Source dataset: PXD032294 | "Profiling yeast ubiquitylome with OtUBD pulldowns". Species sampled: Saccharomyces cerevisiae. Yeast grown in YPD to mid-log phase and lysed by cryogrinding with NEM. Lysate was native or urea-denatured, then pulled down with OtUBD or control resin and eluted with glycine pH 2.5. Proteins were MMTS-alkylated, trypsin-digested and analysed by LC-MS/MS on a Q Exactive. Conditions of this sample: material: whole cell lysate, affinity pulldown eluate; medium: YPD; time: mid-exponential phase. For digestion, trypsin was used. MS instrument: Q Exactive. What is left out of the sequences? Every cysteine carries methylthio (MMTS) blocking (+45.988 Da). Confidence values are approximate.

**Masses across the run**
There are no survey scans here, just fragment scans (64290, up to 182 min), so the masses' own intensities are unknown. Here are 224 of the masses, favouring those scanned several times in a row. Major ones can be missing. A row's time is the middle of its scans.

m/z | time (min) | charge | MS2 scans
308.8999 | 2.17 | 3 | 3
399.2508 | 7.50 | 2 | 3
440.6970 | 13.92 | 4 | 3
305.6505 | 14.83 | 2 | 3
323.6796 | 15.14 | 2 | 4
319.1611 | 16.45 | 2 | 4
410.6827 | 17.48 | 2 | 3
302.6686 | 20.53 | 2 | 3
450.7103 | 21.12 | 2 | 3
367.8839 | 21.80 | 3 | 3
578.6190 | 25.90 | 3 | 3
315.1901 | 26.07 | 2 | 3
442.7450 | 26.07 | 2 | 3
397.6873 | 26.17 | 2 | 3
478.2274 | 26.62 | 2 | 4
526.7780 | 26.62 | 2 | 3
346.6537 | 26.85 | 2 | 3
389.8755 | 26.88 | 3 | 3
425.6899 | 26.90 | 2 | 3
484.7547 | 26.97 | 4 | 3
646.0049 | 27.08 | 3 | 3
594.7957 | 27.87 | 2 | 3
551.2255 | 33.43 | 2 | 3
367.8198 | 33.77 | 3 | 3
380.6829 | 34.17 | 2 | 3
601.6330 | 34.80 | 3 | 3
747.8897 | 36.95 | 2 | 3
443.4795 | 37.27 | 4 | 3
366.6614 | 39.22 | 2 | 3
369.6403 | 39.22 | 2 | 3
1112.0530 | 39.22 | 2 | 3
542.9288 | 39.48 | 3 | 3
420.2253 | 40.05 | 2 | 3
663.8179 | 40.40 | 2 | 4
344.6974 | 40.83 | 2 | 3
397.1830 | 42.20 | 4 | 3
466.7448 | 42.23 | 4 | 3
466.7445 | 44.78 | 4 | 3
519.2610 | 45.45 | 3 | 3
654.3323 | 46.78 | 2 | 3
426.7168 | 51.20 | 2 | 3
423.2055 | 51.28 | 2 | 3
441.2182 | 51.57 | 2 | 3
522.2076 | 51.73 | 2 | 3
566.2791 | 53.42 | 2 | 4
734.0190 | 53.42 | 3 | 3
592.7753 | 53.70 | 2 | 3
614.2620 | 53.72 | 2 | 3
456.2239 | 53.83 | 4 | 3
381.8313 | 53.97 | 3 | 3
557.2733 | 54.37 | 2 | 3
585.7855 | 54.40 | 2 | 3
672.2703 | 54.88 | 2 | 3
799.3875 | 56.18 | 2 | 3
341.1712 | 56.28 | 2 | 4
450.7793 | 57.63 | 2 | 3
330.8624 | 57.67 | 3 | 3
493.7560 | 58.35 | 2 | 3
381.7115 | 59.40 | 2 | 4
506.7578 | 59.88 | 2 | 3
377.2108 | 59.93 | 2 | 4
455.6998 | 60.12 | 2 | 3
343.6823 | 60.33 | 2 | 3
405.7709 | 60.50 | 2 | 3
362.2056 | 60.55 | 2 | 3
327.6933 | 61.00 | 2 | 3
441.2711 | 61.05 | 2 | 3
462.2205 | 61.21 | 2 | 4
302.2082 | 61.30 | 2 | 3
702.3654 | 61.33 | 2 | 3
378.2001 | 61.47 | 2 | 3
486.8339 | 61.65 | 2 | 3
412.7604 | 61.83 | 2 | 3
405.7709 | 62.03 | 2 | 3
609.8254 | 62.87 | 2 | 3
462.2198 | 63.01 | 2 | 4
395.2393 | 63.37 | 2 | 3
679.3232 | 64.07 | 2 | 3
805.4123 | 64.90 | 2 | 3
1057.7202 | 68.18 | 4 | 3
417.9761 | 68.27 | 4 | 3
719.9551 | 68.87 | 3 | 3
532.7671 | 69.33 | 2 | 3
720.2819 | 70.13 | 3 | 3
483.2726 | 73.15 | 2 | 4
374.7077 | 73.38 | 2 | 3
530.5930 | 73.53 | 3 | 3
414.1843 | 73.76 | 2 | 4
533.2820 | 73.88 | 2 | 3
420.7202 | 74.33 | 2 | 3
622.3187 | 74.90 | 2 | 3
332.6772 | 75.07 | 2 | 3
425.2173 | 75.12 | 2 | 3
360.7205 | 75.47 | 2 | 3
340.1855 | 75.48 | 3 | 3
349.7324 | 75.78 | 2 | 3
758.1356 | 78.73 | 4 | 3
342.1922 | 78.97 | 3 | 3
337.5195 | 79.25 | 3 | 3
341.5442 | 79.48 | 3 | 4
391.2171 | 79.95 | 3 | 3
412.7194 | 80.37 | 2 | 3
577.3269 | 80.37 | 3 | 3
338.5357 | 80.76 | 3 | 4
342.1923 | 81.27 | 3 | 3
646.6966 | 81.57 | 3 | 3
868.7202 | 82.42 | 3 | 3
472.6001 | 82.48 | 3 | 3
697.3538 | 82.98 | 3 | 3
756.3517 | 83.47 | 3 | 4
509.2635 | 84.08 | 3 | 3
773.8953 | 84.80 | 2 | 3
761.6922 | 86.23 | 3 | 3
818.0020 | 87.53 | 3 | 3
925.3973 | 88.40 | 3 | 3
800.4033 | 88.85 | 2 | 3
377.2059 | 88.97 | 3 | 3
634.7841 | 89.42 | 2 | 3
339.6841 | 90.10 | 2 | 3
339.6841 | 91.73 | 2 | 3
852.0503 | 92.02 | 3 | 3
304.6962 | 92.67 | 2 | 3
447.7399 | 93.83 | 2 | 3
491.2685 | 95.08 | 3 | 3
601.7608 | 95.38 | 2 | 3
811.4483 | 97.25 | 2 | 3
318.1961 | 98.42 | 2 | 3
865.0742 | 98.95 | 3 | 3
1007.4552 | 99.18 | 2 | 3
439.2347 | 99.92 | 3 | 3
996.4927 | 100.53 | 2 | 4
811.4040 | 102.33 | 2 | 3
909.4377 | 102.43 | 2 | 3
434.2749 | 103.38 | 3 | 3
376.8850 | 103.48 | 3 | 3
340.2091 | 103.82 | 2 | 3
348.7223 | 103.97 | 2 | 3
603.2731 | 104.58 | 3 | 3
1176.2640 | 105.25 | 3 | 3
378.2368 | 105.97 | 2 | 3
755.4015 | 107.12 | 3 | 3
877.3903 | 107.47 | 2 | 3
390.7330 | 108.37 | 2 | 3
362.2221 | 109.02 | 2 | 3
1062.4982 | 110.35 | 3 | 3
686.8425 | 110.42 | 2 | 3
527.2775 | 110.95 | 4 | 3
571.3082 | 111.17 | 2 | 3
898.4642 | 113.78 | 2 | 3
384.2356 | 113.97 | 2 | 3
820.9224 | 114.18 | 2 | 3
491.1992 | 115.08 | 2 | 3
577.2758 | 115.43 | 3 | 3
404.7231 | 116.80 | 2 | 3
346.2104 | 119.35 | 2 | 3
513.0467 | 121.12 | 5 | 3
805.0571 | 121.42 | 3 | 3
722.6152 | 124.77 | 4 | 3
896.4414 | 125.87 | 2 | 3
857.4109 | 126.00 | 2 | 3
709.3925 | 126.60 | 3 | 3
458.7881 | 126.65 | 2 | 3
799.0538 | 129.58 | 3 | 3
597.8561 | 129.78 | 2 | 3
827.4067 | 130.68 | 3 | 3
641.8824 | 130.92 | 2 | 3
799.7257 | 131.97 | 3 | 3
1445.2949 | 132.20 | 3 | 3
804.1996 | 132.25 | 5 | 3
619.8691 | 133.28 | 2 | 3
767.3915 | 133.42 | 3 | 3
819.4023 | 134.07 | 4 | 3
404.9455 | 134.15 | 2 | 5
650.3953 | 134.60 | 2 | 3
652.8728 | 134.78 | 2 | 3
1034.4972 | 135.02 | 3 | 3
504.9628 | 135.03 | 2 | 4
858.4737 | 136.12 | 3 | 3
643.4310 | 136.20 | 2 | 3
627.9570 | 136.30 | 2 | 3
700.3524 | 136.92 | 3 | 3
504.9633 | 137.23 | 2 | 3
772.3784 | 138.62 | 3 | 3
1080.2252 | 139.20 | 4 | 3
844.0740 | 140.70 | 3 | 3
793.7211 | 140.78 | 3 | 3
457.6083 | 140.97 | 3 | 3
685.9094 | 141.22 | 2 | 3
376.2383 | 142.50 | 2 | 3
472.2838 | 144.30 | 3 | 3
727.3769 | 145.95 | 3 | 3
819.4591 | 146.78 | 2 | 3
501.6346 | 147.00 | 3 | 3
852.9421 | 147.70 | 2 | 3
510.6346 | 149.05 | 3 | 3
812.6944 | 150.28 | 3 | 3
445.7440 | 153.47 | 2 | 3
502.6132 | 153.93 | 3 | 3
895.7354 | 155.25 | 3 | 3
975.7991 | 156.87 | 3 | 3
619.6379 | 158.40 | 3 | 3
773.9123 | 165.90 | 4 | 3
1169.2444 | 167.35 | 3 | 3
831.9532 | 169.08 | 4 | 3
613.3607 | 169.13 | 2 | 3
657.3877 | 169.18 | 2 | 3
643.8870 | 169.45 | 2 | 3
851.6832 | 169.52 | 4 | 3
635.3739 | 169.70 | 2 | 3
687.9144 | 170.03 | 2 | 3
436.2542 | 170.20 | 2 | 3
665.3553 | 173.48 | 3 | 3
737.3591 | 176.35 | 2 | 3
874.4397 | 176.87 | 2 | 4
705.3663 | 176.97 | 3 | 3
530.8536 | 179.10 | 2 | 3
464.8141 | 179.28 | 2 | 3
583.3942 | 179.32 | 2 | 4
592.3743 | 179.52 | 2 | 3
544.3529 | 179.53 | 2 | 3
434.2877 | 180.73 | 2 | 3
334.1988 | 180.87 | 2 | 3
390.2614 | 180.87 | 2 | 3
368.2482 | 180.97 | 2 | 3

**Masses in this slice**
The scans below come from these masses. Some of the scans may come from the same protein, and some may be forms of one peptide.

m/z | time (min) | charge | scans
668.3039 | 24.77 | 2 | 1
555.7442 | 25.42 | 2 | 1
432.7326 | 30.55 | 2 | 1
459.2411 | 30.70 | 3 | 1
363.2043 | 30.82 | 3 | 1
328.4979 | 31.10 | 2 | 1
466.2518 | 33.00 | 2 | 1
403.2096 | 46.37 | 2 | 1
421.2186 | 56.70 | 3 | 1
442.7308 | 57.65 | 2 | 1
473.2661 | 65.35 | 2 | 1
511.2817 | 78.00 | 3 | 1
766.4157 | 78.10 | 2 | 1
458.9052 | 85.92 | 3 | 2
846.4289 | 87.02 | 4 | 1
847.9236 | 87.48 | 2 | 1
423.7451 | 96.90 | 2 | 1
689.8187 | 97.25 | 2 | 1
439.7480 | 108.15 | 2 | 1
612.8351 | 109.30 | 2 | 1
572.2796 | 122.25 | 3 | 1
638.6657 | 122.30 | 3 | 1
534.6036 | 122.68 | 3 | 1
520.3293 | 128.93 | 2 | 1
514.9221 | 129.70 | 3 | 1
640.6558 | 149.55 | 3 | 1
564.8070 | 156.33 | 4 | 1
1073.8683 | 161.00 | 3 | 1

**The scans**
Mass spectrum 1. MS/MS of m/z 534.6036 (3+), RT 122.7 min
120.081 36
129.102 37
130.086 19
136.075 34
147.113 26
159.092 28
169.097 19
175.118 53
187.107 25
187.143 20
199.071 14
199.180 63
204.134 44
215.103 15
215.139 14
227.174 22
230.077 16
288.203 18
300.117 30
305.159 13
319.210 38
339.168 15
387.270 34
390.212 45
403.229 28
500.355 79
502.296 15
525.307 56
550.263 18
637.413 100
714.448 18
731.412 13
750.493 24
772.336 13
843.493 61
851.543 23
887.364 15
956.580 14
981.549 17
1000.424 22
Ranking:
1) VDNYEHLDLIWGK (confidence 0.99)
From: Sterol esterase TGL1 (TGL1, P34163)
Annotated peaks:
120.081 36 unknown
129.102 37 y1-18
130.086 19 y1-17
136.075 34 immonium Y
147.113 26 y1
159.092 28 immonium W
169.097 19 unknown
175.118 53 unknown
187.107 25 a2
187.143 20 unknown
199.071 14 unknown
199.180 63 unknown
204.134 44 y2
215.103 15 b2
215.139 14 unknown
227.174 22 unknown
230.077 16 unknown
288.203 18 unknown
300.117 30 unknown
305.159 13 unknown
319.210 38 unknown
339.168 15 unknown
387.270 34 unknown
390.212 45 y3
403.229 28 unknown
500.355 79 unknown
502.296 15 unknown
525.307 56 unknown
550.263 18 b9(2+)
637.413 100 unknown
714.448 18 unknown
731.412 13 y6
750.493 24 unknown
772.336 13 unknown
843.493 61 unknown
851.543 23 unknown
887.364 15 unknown
956.580 14 unknown
981.549 17 y8
1000.424 22 unknown

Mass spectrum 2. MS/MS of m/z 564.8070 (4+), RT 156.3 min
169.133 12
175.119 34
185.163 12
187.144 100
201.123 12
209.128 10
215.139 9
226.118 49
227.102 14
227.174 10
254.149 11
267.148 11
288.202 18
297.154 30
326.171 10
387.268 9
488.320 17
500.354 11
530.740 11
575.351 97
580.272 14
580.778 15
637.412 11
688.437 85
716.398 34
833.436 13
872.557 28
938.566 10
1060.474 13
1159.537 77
Ranking:
1) KFHEEYPEVPQAILSSLLR (confidence 0.90)
From: Glutamate decarboxylase (GAD1, Q04792)
Annotated peaks:
169.133 12 unknown
175.119 34 y1
185.163 12 unknown
187.144 100 unknown
201.123 12 internal-LS
209.128 10 unknown
215.139 9 unknown
226.118 49 internal-PQ
227.102 14 internal-PE
227.174 10 internal-IL
254.149 11 unknown
267.148 11 unknown
288.202 18 y2
297.154 30 internal-PQA
326.171 10 internal-PEV
387.268 9 unknown
488.320 17 y4
500.354 11 unknown
530.740 11 b8(2+)
575.351 97 y5
580.272 14 b9(2+)
580.778 15 b9(2+)+i
637.412 11 unknown
688.437 85 y6
716.398 34 unknown
833.436 13 unknown
872.557 28 y8
938.566 10 unknown
1060.474 13 b8
1159.537 77 b9

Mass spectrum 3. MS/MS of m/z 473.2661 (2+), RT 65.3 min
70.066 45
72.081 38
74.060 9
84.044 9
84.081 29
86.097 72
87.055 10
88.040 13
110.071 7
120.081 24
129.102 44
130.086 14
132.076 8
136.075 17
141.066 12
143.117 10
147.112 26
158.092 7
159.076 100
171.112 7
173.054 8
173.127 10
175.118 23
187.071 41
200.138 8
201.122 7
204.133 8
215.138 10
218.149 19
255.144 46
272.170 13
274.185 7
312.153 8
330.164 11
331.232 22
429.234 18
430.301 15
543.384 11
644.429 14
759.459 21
Ranking:
1) DADTLVIAK (confidence 0.99)
From: Sterol esterase TGL1 (TGL1, P34163)
Annotated peaks:
70.066 45 unknown
72.081 38 immonium V
74.060 9 immonium T
84.044 9 unknown
84.081 29 immonium K-17
86.097 72 immonium L/I
87.055 10 unknown
88.040 13 a1
110.071 7 unknown
120.081 24 unknown
129.102 44 y1-18
130.086 14 y1-17
132.076 8 unknown
136.075 17 unknown
141.066 12 unknown
143.117 10 unknown
147.112 26 y1
158.092 7 unknown
159.076 100 a2
171.112 7 unknown
173.054 8 unknown
173.127 10 unknown
175.118 23 unknown
187.071 41 b2
200.138 8 y2-18
201.122 7 y2-17
204.133 8 unknown
215.138 10 internal-TL
218.149 19 y2
255.144 46 unknown
272.170 13 unknown
274.185 7 unknown
312.153 8 internal-DTL-18
330.164 11 internal-DTL
331.232 22 y3
429.234 18 internal-DTLV
430.301 15 y4
543.384 11 y5
644.429 14 y6
759.459 21 y7

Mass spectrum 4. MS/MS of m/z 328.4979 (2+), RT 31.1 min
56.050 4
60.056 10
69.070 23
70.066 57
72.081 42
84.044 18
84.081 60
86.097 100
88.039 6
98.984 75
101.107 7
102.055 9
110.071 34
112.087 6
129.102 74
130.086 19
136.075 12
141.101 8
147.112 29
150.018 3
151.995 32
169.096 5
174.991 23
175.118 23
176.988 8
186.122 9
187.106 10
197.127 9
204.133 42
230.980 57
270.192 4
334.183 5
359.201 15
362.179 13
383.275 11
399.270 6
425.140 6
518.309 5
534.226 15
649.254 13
Ranking: unassigned

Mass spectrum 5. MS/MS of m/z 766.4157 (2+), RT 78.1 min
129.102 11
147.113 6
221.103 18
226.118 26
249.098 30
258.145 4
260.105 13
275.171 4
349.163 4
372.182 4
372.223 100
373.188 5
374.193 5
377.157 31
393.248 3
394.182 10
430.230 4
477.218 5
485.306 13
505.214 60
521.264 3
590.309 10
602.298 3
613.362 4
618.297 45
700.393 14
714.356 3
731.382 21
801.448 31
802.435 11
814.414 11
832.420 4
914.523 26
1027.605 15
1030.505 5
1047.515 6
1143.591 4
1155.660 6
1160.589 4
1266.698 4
Ranking:
1) [Gln->pyro-Glu]-QHQQLLTSQLPQK (confidence 0.99)
From: cAMP-dependent protein kinase type 2 (TPK2, P06245)
Annotated peaks:
129.102 11 y1-18
147.113 6 y1
221.103 18 a2
226.118 26 internal-PQ
249.098 30 b2
258.145 4 y2-17
260.105 13 unknown
275.171 4 y2
349.163 4 a3
372.182 4 unknown
372.223 100 y3
373.188 5 unknown
374.193 5 unknown
377.157 31 b3
393.248 3 unknown
394.182 10 internal-HQQ
430.230 4 internal-LTSQ
477.218 5 a4
485.306 13 y4
505.214 60 b4
521.264 3 unknown
590.309 10 unknown
602.298 3 unknown
613.362 4 y5
618.297 45 b5
700.393 14 y6
714.356 3 b6-17
731.382 21 b6
801.448 31 y7
802.435 11 unknown
814.414 11 b7-18
832.420 4 b7
914.523 26 y8
1027.605 15 y9
1030.505 5 b9-17
1047.515 6 b9
1143.591 4 b10-17
1155.660 6 y10
1160.589 4 b10
1266.698 4 y11-17

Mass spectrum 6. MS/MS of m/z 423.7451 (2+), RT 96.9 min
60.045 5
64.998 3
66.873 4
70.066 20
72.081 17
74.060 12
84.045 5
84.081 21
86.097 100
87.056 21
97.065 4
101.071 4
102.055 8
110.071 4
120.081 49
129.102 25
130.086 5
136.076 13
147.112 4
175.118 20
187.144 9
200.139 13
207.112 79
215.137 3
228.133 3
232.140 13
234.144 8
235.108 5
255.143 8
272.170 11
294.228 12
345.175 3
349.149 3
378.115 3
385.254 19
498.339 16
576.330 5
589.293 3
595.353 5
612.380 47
Ranking:
1) SFNILPR (confidence 0.99)
From: Sterol esterase TGL1 (TGL1, P34163)
Annotated peaks:
60.045 5 a1
64.998 3 unknown
66.873 4 unknown
70.066 20 immonium P
72.081 17 unknown
74.060 12 unknown
84.045 5 unknown
84.081 21 unknown
86.097 100 immonium L/I
87.056 21 immonium N
97.065 4 unknown
101.071 4 unknown
102.055 8 unknown
110.071 4 unknown
120.081 49 immonium F
129.102 25 unknown
130.086 5 unknown
136.076 13 unknown
147.112 4 unknown
175.118 20 y1
187.144 9 unknown
200.139 13 internal-NI-28
207.112 79 a2
215.137 3 unknown
228.133 3 internal-NI
232.140 13 unknown
234.144 8 unknown
235.108 5 b2
255.143 8 y2-17
272.170 11 y2
294.228 12 unknown
345.175 3 unknown
349.149 3 b3
378.115 3 unknown
385.254 19 y3
498.339 16 y4
576.330 5 unknown
589.293 3 unknown
595.353 5 y5-17
612.380 47 y5

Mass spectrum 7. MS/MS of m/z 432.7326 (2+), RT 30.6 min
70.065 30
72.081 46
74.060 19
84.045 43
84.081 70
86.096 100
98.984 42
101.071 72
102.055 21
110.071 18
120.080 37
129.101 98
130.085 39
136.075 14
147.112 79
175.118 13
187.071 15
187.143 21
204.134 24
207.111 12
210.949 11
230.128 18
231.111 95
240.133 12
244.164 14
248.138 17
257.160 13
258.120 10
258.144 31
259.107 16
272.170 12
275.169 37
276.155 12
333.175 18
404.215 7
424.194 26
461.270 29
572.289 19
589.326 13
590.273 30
Ranking:
1) QFQSVQK (confidence 0.99)
From: Prephenate dehydrogenase [NADP(+)] (TYR1, P20049)
Annotated peaks:
70.065 30 unknown
72.081 46 immonium V
74.060 19 unknown
84.045 43 immonium Q-17
84.081 70 immonium K-17
86.096 100 unknown
98.984 42 unknown
101.071 72 a1
102.055 21 unknown
110.071 18 unknown
120.080 37 immonium F
129.101 98 y1-18
130.085 39 y1-17
136.075 14 unknown
147.112 79 y1
175.118 13 unknown
187.071 15 unknown
187.143 21 unknown
204.134 24 unknown
207.111 12 unknown
210.949 11 unknown
230.128 18 unknown
231.111 95 unknown
240.133 12 unknown
244.164 14 unknown
248.138 17 a2
257.160 13 y2-18
258.120 10 b2-18
258.144 31 y2-17
259.107 16 b2-17
272.170 12 unknown
275.169 37 y2
276.155 12 unknown
333.175 18 unknown
404.215 7 unknown
424.194 26 unknown
461.270 29 y4
572.289 19 b5-18
589.326 13 y5
590.273 30 unknown

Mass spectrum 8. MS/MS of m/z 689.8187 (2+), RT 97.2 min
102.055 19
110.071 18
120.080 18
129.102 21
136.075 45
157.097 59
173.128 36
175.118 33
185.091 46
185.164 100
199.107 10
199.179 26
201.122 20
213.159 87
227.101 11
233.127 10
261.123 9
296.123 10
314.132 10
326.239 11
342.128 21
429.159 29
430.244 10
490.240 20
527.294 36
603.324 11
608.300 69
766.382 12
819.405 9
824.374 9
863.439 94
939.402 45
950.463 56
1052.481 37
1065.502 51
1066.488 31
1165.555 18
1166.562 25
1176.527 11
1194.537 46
Ranking:
1) SPEDSPYLWER (confidence 0.99)
From: Glycogen debranching enzyme (GDB1, Q06625)
Annotated peaks:
102.055 19 immonium E
110.071 18 unknown
120.080 18 unknown
129.102 21 unknown
136.075 45 immonium Y
157.097 59 a2
173.128 36 unknown
175.118 33 y1
185.091 46 b2
185.164 100 unknown
199.107 10 internal-PE-28
199.179 26 unknown
201.122 20 unknown
213.159 87 unknown
227.101 11 internal-PE
233.127 10 internal-PY-28
261.123 9 internal-PY
296.123 10 b3-18
314.132 10 b3
326.239 11 unknown
342.128 21 internal-PED
429.159 29 b4
430.244 10 unknown
490.240 20 y3
527.294 36 unknown
603.324 11 y4
608.300 69 unknown
766.382 12 y5
819.405 9 unknown
824.374 9 unknown
863.439 94 y6
939.402 45 unknown
950.463 56 y7
1052.481 37 unknown
1065.502 51 y8
1066.488 31 unknown
1165.555 18 unknown
1166.562 25 unknown
1176.527 11 y9-18
1194.537 46 y9

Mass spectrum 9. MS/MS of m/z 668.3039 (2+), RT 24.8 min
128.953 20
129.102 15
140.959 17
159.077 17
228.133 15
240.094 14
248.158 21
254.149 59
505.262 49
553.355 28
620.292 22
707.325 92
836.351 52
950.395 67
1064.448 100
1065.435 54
Ranking:
1) GTINNESDEQTK (confidence 0.99)
From: Inositol monophosphatase 1 (INM1, P38710)
Annotated peaks:
128.953 20 unknown
129.102 15 y1-18
140.959 17 unknown
159.077 17 b2
228.133 15 internal-IN
240.094 14 unknown
248.158 21 y2
254.149 59 b3-18
505.262 49 y4
553.355 28 unknown
620.292 22 y5
707.325 92 y6
836.351 52 y7
950.395 67 y8
1064.448 100 y9
1065.435 54 unknown

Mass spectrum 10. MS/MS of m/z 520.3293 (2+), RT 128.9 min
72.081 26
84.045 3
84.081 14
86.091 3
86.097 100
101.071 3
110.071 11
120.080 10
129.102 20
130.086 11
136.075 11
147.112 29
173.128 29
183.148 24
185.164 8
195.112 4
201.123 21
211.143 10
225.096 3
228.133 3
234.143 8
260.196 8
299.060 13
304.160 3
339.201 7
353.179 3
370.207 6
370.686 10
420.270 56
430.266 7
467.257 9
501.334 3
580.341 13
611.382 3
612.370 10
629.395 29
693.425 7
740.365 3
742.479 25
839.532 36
Ranking:
1) LSPLQQLLK (confidence 0.99)
From: Inositol phosphosphingolipids phospholipase C (ISC1, P40015)
Annotated peaks:
72.081 26 unknown
84.045 3 immonium Q-17
84.081 14 immonium K-17
86.091 3 unknown
86.097 100 immonium L/I
101.071 3 immonium Q
110.071 11 unknown
120.080 10 unknown
129.102 20 y1-18
130.086 11 y1-17
136.075 11 unknown
147.112 29 y1
173.128 29 a2
183.148 24 internal-PL-28
185.164 8 unknown
195.112 4 unknown
201.123 21 b2
211.143 10 internal-PL
225.096 3 unknown
228.133 3 unknown
234.143 8 unknown
260.196 8 y2
299.060 13 unknown
304.160 3 unknown
339.201 7 internal-PLQ
353.179 3 unknown
370.207 6 internal-LQQ
370.686 10 unknown
420.270 56 y7(2+)
430.266 7 unknown
467.257 9 internal-PLQQ
501.334 3 y4
580.341 13 internal-PLQQL
611.382 3 unknown
612.370 10 y5-17
629.395 29 y5
693.425 7 internal-PLQQLL
740.365 3 unknown
742.479 25 y6
839.532 36 y7

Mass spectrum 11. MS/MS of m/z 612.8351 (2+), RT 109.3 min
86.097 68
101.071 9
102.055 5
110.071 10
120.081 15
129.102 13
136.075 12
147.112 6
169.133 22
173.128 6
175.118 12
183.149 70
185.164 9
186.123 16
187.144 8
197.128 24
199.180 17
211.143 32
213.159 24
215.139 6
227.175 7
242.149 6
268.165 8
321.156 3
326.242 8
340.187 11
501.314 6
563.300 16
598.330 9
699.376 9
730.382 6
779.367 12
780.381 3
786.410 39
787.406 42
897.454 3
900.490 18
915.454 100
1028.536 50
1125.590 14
Ranking:
1) VPIESTFLYR (confidence 0.99)
From: Inositol phosphosphingolipids phospholipase C (ISC1, P40015)
Annotated peaks:
86.097 68 immonium L/I
101.071 9 unknown
102.055 5 immonium E
110.071 10 unknown
120.081 15 immonium F
129.102 13 unknown
136.075 12 immonium Y
147.112 6 unknown
169.133 22 a2
173.128 6 unknown
175.118 12 y1
183.149 70 internal-PI-28
185.164 9 unknown
186.123 16 unknown
187.144 8 unknown
197.128 24 b2
199.180 17 unknown
211.143 32 internal-PI
213.159 24 unknown
215.139 6 unknown
227.175 7 unknown
242.149 6 unknown
268.165 8 unknown
321.156 3 y2-17
326.242 8 unknown
340.187 11 internal-PIE
501.314 6 unknown
563.300 16 y9(2+)
598.330 9 y4
699.376 9 y5
730.382 6 unknown
779.367 12 unknown
780.381 3 unknown
786.410 39 y6
787.406 42 unknown
897.454 3 unknown
900.490 18 unknown
915.454 100 y7
1028.536 50 y8
1125.590 14 y9

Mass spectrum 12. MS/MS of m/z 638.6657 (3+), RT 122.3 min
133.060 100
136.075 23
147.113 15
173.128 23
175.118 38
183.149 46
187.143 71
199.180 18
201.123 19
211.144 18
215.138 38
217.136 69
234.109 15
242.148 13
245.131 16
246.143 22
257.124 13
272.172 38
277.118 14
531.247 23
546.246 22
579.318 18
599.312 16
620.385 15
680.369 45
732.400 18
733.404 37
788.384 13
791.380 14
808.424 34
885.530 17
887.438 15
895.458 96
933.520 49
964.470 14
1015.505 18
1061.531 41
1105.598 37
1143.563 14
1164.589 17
Ranking:
1) ISMNYTVPISQTYQIR (confidence 0.90)
From: Chromatin structure-remodeling complex protein RSC58 (RSC58, Q07979)
Annotated peaks:
133.060 100 unknown
136.075 23 immonium Y
147.113 15 unknown
173.128 23 a2
175.118 38 y1
183.149 46 unknown
187.143 71 unknown
199.180 18 unknown
201.123 19 b2
211.144 18 unknown
215.138 38 unknown
217.136 69 unknown
234.109 15 unknown
242.148 13 unknown
245.131 16 unknown
246.143 22 unknown
257.124 13 unknown
272.172 38 unknown
277.118 14 unknown
531.247 23 unknown
546.246 22 unknown
579.318 18 y4
599.312 16 unknown
620.385 15 unknown
680.369 45 y5
732.400 18 unknown
733.404 37 unknown
788.384 13 unknown
791.380 14 b7-18
808.424 34 y6
885.530 17 unknown
887.438 15 unknown
895.458 96 y7
933.520 49 unknown
964.470 14 unknown
1015.505 18 unknown
1061.531 41 unknown
1105.598 37 y9
1143.563 14 unknown
1164.589 17 unknown

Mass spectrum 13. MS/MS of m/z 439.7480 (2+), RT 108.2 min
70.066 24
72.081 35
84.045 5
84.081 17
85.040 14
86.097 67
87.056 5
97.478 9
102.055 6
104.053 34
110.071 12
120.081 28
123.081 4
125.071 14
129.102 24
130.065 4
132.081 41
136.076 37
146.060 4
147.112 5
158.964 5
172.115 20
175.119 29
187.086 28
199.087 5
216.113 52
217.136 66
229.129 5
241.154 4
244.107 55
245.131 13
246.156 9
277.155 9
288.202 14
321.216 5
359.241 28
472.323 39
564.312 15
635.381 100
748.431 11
Ranking:
1) GWYLIAR (confidence 0.99)
From: Glycogen debranching enzyme (GDB1, Q06625)
Annotated peaks:
70.066 24 unknown
72.081 35 unknown
84.045 5 unknown
84.081 17 unknown
85.040 14 unknown
86.097 67 immonium L/I
87.056 5 unknown
97.478 9 unknown
102.055 6 unknown
104.053 34 unknown
110.071 12 unknown
120.081 28 unknown
123.081 4 unknown
125.071 14 unknown
129.102 24 unknown
130.065 4 unknown
132.081 41 unknown
136.076 37 immonium Y
146.060 4 unknown
147.112 5 unknown
158.964 5 unknown
172.115 20 unknown
175.119 29 y1
187.086 28 unknown
199.087 5 unknown
216.113 52 a2
217.136 66 unknown
229.129 5 y2-17
241.154 4 unknown
244.107 55 b2
245.131 13 unknown
246.156 9 y2
277.155 9 internal-YL
288.202 14 unknown
321.216 5 unknown
359.241 28 y3
472.323 39 y4
564.312 15 unknown
635.381 100 y5
748.431 11 unknown

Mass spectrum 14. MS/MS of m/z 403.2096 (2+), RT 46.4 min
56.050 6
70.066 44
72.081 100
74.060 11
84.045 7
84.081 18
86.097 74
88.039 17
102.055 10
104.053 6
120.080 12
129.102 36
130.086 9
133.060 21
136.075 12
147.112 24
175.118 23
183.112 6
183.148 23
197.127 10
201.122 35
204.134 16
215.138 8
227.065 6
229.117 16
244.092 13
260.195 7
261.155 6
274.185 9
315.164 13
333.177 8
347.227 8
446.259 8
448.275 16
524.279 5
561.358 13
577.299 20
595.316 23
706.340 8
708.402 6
Ranking:
1) VEMLEGK (confidence 0.99)
From: Uroporphyrinogen decarboxylase (HEM12, P32347)
Annotated peaks:
56.050 6 unknown
70.066 44 unknown
72.081 100 immonium V
74.060 11 unknown
84.045 7 immonium E-18
84.081 18 immonium K-17
86.097 74 immonium L/I
88.039 17 unknown
102.055 10 immonium E
104.053 6 immonium M
120.080 12 unknown
129.102 36 y1-18
130.086 9 y1-17
133.060 21 unknown
136.075 12 unknown
147.112 24 y1
175.118 23 unknown
183.112 6 unknown
183.148 23 unknown
197.127 10 unknown
201.122 35 a2
204.134 16 y2
215.138 8 unknown
227.065 6 unknown
229.117 16 b2
244.092 13 unknown
260.195 7 unknown
261.155 6 unknown
274.185 9 unknown
315.164 13 y3-18
333.177 8 y3
347.227 8 unknown
446.259 8 y4
448.275 16 unknown
524.279 5 unknown
561.358 13 unknown
577.299 20 y5
595.316 23 unknown
706.340 8 y6
708.402 6 unknown

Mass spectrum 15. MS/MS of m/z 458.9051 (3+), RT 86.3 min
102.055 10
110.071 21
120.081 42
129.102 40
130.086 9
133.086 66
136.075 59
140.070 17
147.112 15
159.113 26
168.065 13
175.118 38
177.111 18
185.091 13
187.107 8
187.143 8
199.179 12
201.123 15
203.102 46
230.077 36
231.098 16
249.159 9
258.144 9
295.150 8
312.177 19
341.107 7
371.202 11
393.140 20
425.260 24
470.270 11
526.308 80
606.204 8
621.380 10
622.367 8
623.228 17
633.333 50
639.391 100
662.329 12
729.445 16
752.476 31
Ranking:
1) TEDNYILTLHR (confidence 0.99)
From: Sterol esterase TGL1 (TGL1, P34163)
Annotated peaks:
102.055 10 immonium E
110.071 21 immonium H
120.081 42 unknown
129.102 40 unknown
130.086 9 unknown
133.086 66 unknown
136.075 59 immonium Y
140.070 17 unknown
147.112 15 unknown
159.113 26 unknown
168.065 13 unknown
175.118 38 y1
177.111 18 unknown
185.091 13 unknown
187.107 8 unknown
187.143 8 unknown
199.179 12 unknown
201.123 15 unknown
203.102 46 a2
230.077 36 internal-DN
231.098 16 b2
249.159 9 unknown
258.144 9 unknown
295.150 8 y2-17
312.177 19 y2
341.107 7 unknown
371.202 11 unknown
393.140 20 internal-DNY
425.260 24 y3
470.270 11 unknown
526.308 80 y4
606.204 8 b5-17
621.380 10 y5-18
622.367 8 y5-17
623.228 17 b5
633.333 50 unknown
639.391 100 y5
662.329 12 unknown
729.445 16 unknown
752.476 31 y6

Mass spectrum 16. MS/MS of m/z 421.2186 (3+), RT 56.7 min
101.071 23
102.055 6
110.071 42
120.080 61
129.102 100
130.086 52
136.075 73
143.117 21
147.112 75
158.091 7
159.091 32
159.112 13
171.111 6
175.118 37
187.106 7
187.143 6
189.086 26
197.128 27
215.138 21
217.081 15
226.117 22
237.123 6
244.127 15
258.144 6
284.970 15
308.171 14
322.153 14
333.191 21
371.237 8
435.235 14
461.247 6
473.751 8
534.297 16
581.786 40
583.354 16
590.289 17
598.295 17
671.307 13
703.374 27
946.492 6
Ranking:
1) VSEDKIEQWK (confidence 0.99)
From: Prephenate dehydrogenase [NADP(+)] (TYR1, P20049)
Annotated peaks:
101.071 23 immonium Q
102.055 6 immonium E
110.071 42 unknown
120.080 61 unknown
129.102 100 y1-18
130.086 52 y1-17
136.075 73 unknown
143.117 21 unknown
147.112 75 y1
158.091 7 unknown
159.091 32 immonium W
159.112 13 a2
171.111 6 unknown
175.118 37 unknown
187.106 7 b2
187.143 6 unknown
189.086 26 unknown
197.128 27 unknown
215.138 21 unknown
217.081 15 unknown
226.117 22 unknown
237.123 6 unknown
244.127 15 unknown
258.144 6 unknown
284.970 15 unknown
308.171 14 unknown
322.153 14 unknown
333.191 21 y2
371.237 8 unknown
435.235 14 unknown
461.247 6 y3
473.751 8 y7(2+)
534.297 16 unknown
581.786 40 y9(2+)
583.354 16 unknown
590.289 17 y4
598.295 17 unknown
671.307 13 unknown
703.374 27 y5
946.492 6 y7

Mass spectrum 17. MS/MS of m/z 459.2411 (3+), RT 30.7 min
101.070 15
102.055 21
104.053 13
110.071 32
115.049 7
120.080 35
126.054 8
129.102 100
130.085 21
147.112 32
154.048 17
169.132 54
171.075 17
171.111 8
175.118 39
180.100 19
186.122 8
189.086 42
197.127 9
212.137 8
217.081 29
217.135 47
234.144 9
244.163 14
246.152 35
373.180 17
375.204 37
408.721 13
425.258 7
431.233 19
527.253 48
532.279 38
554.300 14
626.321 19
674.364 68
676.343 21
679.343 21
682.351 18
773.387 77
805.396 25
Ranking:
1) RPKEDAFTQQR (confidence 0.99)
From: Phospholipid-transporting ATPase accessory subunit LEM3 (LEM3, P42838)
Annotated peaks:
101.070 15 immonium Q
102.055 21 immonium E
104.053 13 unknown
110.071 32 unknown
115.049 7 unknown
120.080 35 immonium F
126.054 8 unknown
129.102 100 unknown
130.085 21 unknown
147.112 32 unknown
154.048 17 unknown
169.132 54 unknown
171.075 17 unknown
171.111 8 unknown
175.118 39 y1
180.100 19 unknown
186.122 8 unknown
189.086 42 unknown
197.127 9 unknown
212.137 8 unknown
217.081 29 unknown
217.135 47 unknown
234.144 9 unknown
244.163 14 unknown
246.152 35 unknown
373.180 17 unknown
375.204 37 unknown
408.721 13 unknown
425.258 7 unknown
431.233 19 y3
527.253 48 unknown
532.279 38 y4
554.300 14 unknown
626.321 19 b5
674.364 68 unknown
676.343 21 unknown
679.343 21 y5
682.351 18 unknown
773.387 77 unknown
805.396 25 unknown

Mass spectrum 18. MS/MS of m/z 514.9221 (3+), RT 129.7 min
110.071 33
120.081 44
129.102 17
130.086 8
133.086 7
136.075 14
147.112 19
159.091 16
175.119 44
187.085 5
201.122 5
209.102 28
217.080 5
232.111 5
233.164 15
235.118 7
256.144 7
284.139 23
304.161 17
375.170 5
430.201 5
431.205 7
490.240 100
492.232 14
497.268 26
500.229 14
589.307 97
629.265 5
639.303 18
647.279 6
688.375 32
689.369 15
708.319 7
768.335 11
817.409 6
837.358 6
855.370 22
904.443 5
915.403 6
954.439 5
Ranking:
1) AHPWFSEVVWER (confidence 0.99)
From: cAMP-dependent protein kinase type 2 (TPK2, P06245)
Annotated peaks:
110.071 33 immonium H
120.081 44 immonium F
129.102 17 unknown
130.086 8 unknown
133.086 7 unknown
136.075 14 unknown
147.112 19 unknown
159.091 16 immonium W
175.119 44 y1
187.085 5 unknown
201.122 5 unknown
209.102 28 b2
217.080 5 internal-SE
232.111 5 unknown
233.164 15 unknown
235.118 7 internal-HP
256.144 7 internal-PW-28
284.139 23 internal-PW
304.161 17 y2
375.170 5 unknown
430.201 5 unknown
431.205 7 internal-PWF
490.240 100 y3
492.232 14 b4
497.268 26 unknown
500.229 14 unknown
589.307 97 y4
629.265 5 unknown
639.303 18 b5
647.279 6 internal-PWFSE
688.375 32 y5
689.369 15 unknown
708.319 7 b6-18
768.335 11 unknown
817.409 6 y6
837.358 6 b7-18
855.370 22 b7
904.443 5 y7
915.403 6 unknown
954.439 5 b8

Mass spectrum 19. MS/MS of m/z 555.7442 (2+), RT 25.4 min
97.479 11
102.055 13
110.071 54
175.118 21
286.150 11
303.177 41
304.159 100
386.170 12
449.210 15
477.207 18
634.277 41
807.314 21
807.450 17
Ranking:
1) [Gln->pyro-Glu]-QVEHTNDER (confidence 0.99)
From: cAMP-dependent protein kinase type 2 (TPK2, P06245) (or a close relative)
Annotated peaks:
97.479 11 unknown
102.055 13 immonium E
110.071 54 immonium H
175.118 21 y1
286.150 11 y2-18
303.177 41 unknown
304.159 100 y2
386.170 12 y6(2+)
449.210 15 a4
477.207 18 b4
634.277 41 y5
807.314 21 b7
807.450 17 unknown

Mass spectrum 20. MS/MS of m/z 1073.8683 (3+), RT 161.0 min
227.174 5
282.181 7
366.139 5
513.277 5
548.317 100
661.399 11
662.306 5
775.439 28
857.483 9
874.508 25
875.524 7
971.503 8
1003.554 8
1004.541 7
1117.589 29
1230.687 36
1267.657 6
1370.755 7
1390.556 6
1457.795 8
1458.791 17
Ranking:
1) LINDGGSDDSESSLATAQNILNEVNLPLYR isolated at M+1 (confidence 0.85)
2) other (confidence 0.15)
From: Glycogen debranching enzyme (GDB1, Q06625)
Annotated peaks:
227.174 5 b2
282.181 7 unknown
366.139 5 unknown
513.277 5 unknown
548.317 100 y4
661.399 11 y5
662.306 5 unknown
775.439 28 y6
857.483 9 y7-17
874.508 25 y7
875.524 7 unknown
971.503 8 unknown
1003.554 8 y8
1004.541 7 unknown
1117.589 29 y9
1230.687 36 y10
1267.657 6 unknown
1370.755 7 unknown
1390.556 6 unknown
1457.795 8 y12
1458.791 17 y12+i

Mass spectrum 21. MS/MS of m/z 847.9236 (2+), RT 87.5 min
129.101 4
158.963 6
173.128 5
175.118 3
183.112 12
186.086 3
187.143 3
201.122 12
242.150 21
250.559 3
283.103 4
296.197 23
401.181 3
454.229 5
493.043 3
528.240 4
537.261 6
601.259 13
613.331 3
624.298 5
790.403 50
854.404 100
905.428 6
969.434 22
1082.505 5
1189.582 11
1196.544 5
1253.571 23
Ranking:
1) VTLQGNLDPGVM[Oxidation]YGSK (confidence 0.99)
From: Uroporphyrinogen decarboxylase (HEM12, P32347)
Annotated peaks:
129.101 4 y1-18
158.963 6 unknown
173.128 5 a2
175.118 3 unknown
183.112 12 b2-18
186.086 3 internal-QG
187.143 3 unknown
201.122 12 b2
242.150 21 internal-LQ
250.559 3 unknown
283.103 4 unknown
296.197 23 b3-18
401.181 3 internal-PGVM[Oxidation]
454.229 5 y4
493.043 3 unknown
528.240 4 unknown
537.261 6 y5-64
601.259 13 y5
613.331 3 b6
624.298 5 unknown
790.403 50 y8-64
854.404 100 y8
905.428 6 y9-64
969.434 22 y9
1082.505 5 y10
1189.582 11 y12-64
1196.544 5 y11
1253.571 23 y12

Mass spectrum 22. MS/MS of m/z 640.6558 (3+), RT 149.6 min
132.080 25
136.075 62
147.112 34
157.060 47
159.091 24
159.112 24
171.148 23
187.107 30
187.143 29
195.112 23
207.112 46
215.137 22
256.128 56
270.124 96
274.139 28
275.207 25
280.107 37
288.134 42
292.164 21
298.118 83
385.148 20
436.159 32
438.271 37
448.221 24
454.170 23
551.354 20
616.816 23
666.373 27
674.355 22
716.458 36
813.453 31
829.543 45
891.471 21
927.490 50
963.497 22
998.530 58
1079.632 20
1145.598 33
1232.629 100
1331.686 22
Ranking:
1) EWSSVVSFANFDIYKK (confidence 0.99)
From: Prephenate dehydrogenase [NADP(+)] (TYR1, P20049)
Annotated peaks:
132.080 25 unknown
136.075 62 immonium Y
147.112 34 y1
157.060 47 unknown
159.091 24 immonium W
159.112 24 internal-SV-28
171.148 23 unknown
187.107 30 internal-SV
187.143 29 unknown
195.112 23 unknown
207.112 46 unknown
215.137 22 unknown
256.128 56 internal-SSV-18
270.124 96 unknown
274.139 28 internal-SSV
275.207 25 y2
280.107 37 unknown
288.134 42 a2
292.164 21 internal-YK
298.118 83 b2-18
385.148 20 b3-18
436.159 32 unknown
438.271 37 y3
448.221 24 unknown
454.170 23 unknown
551.354 20 y4
616.816 23 y10(2+)
666.373 27 y5
674.355 22 unknown
716.458 36 unknown
813.453 31 y6
829.543 45 unknown
891.471 21 unknown
927.490 50 y7
963.497 22 unknown
998.530 58 y8
1079.632 20 unknown
1145.598 33 y9
1232.629 100 y10
1331.686 22 y11

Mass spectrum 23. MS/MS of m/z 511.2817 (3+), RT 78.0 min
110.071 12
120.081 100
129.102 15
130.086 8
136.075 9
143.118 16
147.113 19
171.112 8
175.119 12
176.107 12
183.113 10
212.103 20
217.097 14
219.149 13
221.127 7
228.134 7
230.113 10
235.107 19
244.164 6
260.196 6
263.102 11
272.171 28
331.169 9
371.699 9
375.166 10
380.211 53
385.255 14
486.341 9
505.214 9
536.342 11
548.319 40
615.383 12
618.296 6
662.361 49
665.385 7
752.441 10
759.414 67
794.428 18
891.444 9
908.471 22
The same neutral mass as scan 5, at another charge and at about the same time. Recurring here: scan 5's b4, b5 and y1.
Ranking:
1) [Gln->pyro-Glu]-QHQQLLTSQLPQK (confidence 0.90)
From: cAMP-dependent protein kinase type 2 (TPK2, P06245)
Annotated peaks:
110.071 12 immonium H
120.081 100 unknown
129.102 15 y1-18
130.086 8 y1-17
136.075 9 unknown
143.118 16 unknown
147.113 19 y1
171.112 8 unknown
175.119 12 unknown
176.107 12 unknown
183.113 10 unknown
212.103 20 unknown
217.097 14 unknown
219.149 13 unknown
221.127 7 unknown
228.134 7 unknown
230.113 10 unknown
235.107 19 unknown
244.164 6 unknown
260.196 6 unknown
263.102 11 unknown
272.171 28 unknown
331.169 9 unknown
371.699 9 unknown
375.166 10 unknown
380.211 53 unknown
385.255 14 unknown
486.341 9 unknown
505.214 9 b4
536.342 11 unknown
548.319 40 unknown
615.383 12 unknown
618.296 6 b5
662.361 49 unknown
665.385 7 unknown
752.441 10 unknown
759.414 67 unknown
794.428 18 unknown
891.444 9 unknown
908.471 22 unknown

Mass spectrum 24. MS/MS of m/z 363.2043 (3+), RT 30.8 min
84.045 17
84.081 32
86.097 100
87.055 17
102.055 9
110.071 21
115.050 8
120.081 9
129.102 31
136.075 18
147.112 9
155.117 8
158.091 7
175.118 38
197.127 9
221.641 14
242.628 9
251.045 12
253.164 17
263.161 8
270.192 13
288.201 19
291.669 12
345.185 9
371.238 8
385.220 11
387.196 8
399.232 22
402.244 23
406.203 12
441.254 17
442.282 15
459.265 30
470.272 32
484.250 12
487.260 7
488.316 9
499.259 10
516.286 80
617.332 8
Ranking:
1) IREATGGNLR isolated at M+1 (confidence 0.90)
2) RIGNLQSGSR (confidence 0.05)
More than one sequence is compatible with the scan.
Annotated peaks, assuming the first:
84.045 17 immonium E-18
84.081 32 unknown
86.097 100 immonium L/I
87.055 17 immonium N
102.055 9 immonium E
110.071 21 unknown
115.050 8 internal-GG
120.081 9 unknown
129.102 31 unknown
136.075 18 unknown
147.112 9 unknown
155.117 8 unknown
158.091 7 y1-17
175.118 38 y1
197.127 9 unknown
221.641 14 unknown
242.628 9 unknown
251.045 12 unknown
253.164 17 b2-17
263.161 8 unknown
270.192 13 b2
288.201 19 y2
291.669 12 unknown
345.185 9 unknown
371.238 8 a3
385.220 11 y3-17
387.196 8 unknown
399.232 22 b3
402.244 23 y3
406.203 12 unknown
441.254 17 y4-18
442.282 15 unknown
459.265 30 y4
470.272 32 b4
484.250 12 unknown
487.260 7 y9(2+)
488.316 9 unknown
499.259 10 y5-17
516.286 80 y5
617.332 8 y6

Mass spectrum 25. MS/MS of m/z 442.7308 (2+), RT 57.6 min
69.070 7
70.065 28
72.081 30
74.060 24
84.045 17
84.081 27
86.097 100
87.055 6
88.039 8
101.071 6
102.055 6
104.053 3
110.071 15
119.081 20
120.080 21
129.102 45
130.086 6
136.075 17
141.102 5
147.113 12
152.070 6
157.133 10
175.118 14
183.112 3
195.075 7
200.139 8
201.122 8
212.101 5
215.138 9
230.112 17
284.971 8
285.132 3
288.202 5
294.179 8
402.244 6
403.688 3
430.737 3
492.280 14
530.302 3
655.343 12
Ranking:
1) TQYPTFK (confidence 0.99)
From: Inositol monophosphatase 1 (INM1, P38710)
Annotated peaks:
69.070 7 unknown
70.065 28 immonium P
72.081 30 unknown
74.060 24 a1
84.045 17 immonium Q-17
84.081 27 immonium K-17
86.097 100 unknown
87.055 6 unknown
88.039 8 unknown
101.071 6 immonium Q
102.055 6 unknown
104.053 3 unknown
110.071 15 unknown
119.081 20 unknown
120.080 21 immonium F
129.102 45 y1-18
130.086 6 y1-17
136.075 17 immonium Y
141.102 5 unknown
147.113 12 y1
152.070 6 unknown
157.133 10 unknown
175.118 14 unknown
183.112 3 unknown
195.075 7 unknown
200.139 8 unknown
201.122 8 unknown
212.101 5 b2-18
215.138 9 unknown
230.112 17 b2
284.971 8 unknown
285.132 3 unknown
288.202 5 unknown
294.179 8 y2
402.244 6 unknown
403.688 3 unknown
430.737 3 unknown
492.280 14 y4
530.302 3 unknown
655.343 12 y5

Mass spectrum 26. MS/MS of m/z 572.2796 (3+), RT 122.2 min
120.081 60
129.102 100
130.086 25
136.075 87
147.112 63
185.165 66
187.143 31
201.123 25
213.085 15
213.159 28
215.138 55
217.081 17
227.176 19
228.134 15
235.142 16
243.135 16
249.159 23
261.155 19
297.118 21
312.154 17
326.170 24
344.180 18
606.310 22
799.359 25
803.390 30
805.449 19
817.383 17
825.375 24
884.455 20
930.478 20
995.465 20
Ranking: no reliable match

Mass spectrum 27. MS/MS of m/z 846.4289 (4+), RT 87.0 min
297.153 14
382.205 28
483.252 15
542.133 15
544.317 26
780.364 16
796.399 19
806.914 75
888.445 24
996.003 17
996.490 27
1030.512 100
Ranking:
1) AQPVGQTIQQQNVNTYGQGVLQPHHDLQQR (confidence 0.90)
From: cAMP-dependent protein kinase type 2 (TPK2, P06245)
Annotated peaks:
297.153 14 b3
382.205 28 internal-QPVG
483.252 15 internal-PVGQT
542.133 15 unknown
544.317 26 y4
780.364 16 unknown
796.399 19 y6
806.914 75 y14(2+)
888.445 24 y15(2+)
996.003 17 unknown
996.490 27 y26(3+)
1030.512 100 y8

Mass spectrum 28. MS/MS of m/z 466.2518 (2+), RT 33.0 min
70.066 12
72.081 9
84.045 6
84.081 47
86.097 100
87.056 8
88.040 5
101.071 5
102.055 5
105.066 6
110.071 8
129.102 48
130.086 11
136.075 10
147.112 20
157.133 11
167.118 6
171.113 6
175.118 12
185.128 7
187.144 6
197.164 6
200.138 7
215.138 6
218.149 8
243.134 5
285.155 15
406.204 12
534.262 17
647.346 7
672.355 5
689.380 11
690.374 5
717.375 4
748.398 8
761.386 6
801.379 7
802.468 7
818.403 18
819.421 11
Ranking:
1) IGNLQSGSR (confidence 0.99)
From: cAMP-dependent protein kinase type 2 (TPK2, P06245)
Annotated peaks:
70.066 12 unknown
72.081 9 unknown
84.045 6 immonium Q-17
84.081 47 unknown
86.097 100 immonium L/I
87.056 8 immonium N
88.040 5 unknown
101.071 5 immonium Q
102.055 5 unknown
105.066 6 unknown
110.071 8 unknown
129.102 48 unknown
130.086 11 unknown
136.075 10 unknown
147.112 20 unknown
157.133 11 unknown
167.118 6 unknown
171.113 6 b2
175.118 12 y1
185.128 7 unknown
187.144 6 unknown
197.164 6 unknown
200.138 7 unknown
215.138 6 unknown
218.149 8 unknown
243.134 5 unknown
285.155 15 b3
406.204 12 y4
534.262 17 y5
647.346 7 y6
672.355 5 unknown
689.380 11 unknown
690.374 5 unknown
717.375 4 unknown
748.398 8 unknown
761.386 6 y7
801.379 7 y8-17
802.468 7 unknown
818.403 18 y8
819.421 11 unknown

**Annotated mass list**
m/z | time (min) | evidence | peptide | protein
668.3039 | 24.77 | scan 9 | GTINNESDEQTK | INM1
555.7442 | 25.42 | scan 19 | [Gln->pyro-Glu]-QVEHTNDER | TPK2 (or a close relative)
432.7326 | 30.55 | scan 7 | QFQSVQK | TYR1
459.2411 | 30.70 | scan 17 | RPKEDAFTQQR | LEM3
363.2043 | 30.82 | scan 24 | IREATGGNLR isolated at M+1 | -
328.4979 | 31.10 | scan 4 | unlabelled | -
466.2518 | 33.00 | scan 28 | IGNLQSGSR | TPK2
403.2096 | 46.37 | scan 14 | VEMLEGK | HEM12
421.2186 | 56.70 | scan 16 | VSEDKIEQWK | TYR1
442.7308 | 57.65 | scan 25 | TQYPTFK | INM1
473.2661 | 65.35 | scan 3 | DADTLVIAK | TGL1
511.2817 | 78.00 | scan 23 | [Gln->pyro-Glu]-QHQQLLTSQLPQK | TPK2
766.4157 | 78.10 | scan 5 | [Gln->pyro-Glu]-QHQQLLTSQLPQK | TPK2
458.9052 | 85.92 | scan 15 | TEDNYILTLHR | TGL1
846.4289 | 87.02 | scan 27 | AQPVGQTIQQQNVNTYGQGVLQPHHDLQQR | TPK2
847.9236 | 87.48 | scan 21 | VTLQGNLDPGVM[Oxidation]YGSK | HEM12
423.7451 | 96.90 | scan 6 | SFNILPR | TGL1
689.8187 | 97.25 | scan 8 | SPEDSPYLWER | GDB1
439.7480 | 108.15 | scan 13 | GWYLIAR | GDB1
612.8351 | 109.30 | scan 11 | VPIESTFLYR | ISC1
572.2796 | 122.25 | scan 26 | unlabelled | -
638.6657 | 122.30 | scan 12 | ISMNYTVPISQTYQIR | RSC58
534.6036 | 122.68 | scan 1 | VDNYEHLDLIWGK | TGL1
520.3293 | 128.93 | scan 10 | LSPLQQLLK | ISC1
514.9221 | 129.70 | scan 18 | AHPWFSEVVWER | TPK2
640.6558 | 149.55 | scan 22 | EWSSVVSFANFDIYKK | TYR1
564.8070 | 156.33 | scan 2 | KFHEEYPEVPQAILSSLLR | GAD1
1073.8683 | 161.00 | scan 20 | LINDGGSDDSESSLATAQNILNEVNLPLYR isolated at M+1 | GDB1

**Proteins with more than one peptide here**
- Scans 1, 3, 6 and 15: 4 peptides of Sterol esterase TGL1 (TGL1, P34163). These scans cover residues 84-94, 293-299 and 391-412 of its 548 residues.
- Scans 5, 18, 19, 23, 27 and 28: 5 peptides of cAMP-dependent protein kinase type 2 (TPK2, P06245). These scans cover residues 8-37, 45-57, 111-119, 308-316 and 320-331 of its 380 residues. 1 of the peptides could also come from a close relative.
- Scans 7, 16 and 22: 3 peptides of Prephenate dehydrogenase [NADP(+)] (TYR1, P20049). These scans cover residues 2-11 and 395-417 of its 452 residues.
- Scans 8, 13 and 20: 3 peptides of Glycogen debranching enzyme (GDB1, Q06625). These scans cover residues 380-409, 507-517 and 780-786 of its 1536 residues.
- Scans 9 and 25: 2 peptides of Inositol monophosphatase 1 (INM1, P38710). These scans cover residues 63-69 and 268-279 of its 295 residues.
- Scans 10 and 11: 2 peptides of Inositol phosphosphingolipids phospholipase C (ISC1, P40015). These scans cover residues 140-149 and 269-277 of its 477 residues.
- Scans 14 and 21: 2 peptides of Uroporphyrinogen decarboxylase (HEM12, P32347). These scans cover residues 93-99 and 296-311 of its 362 residues.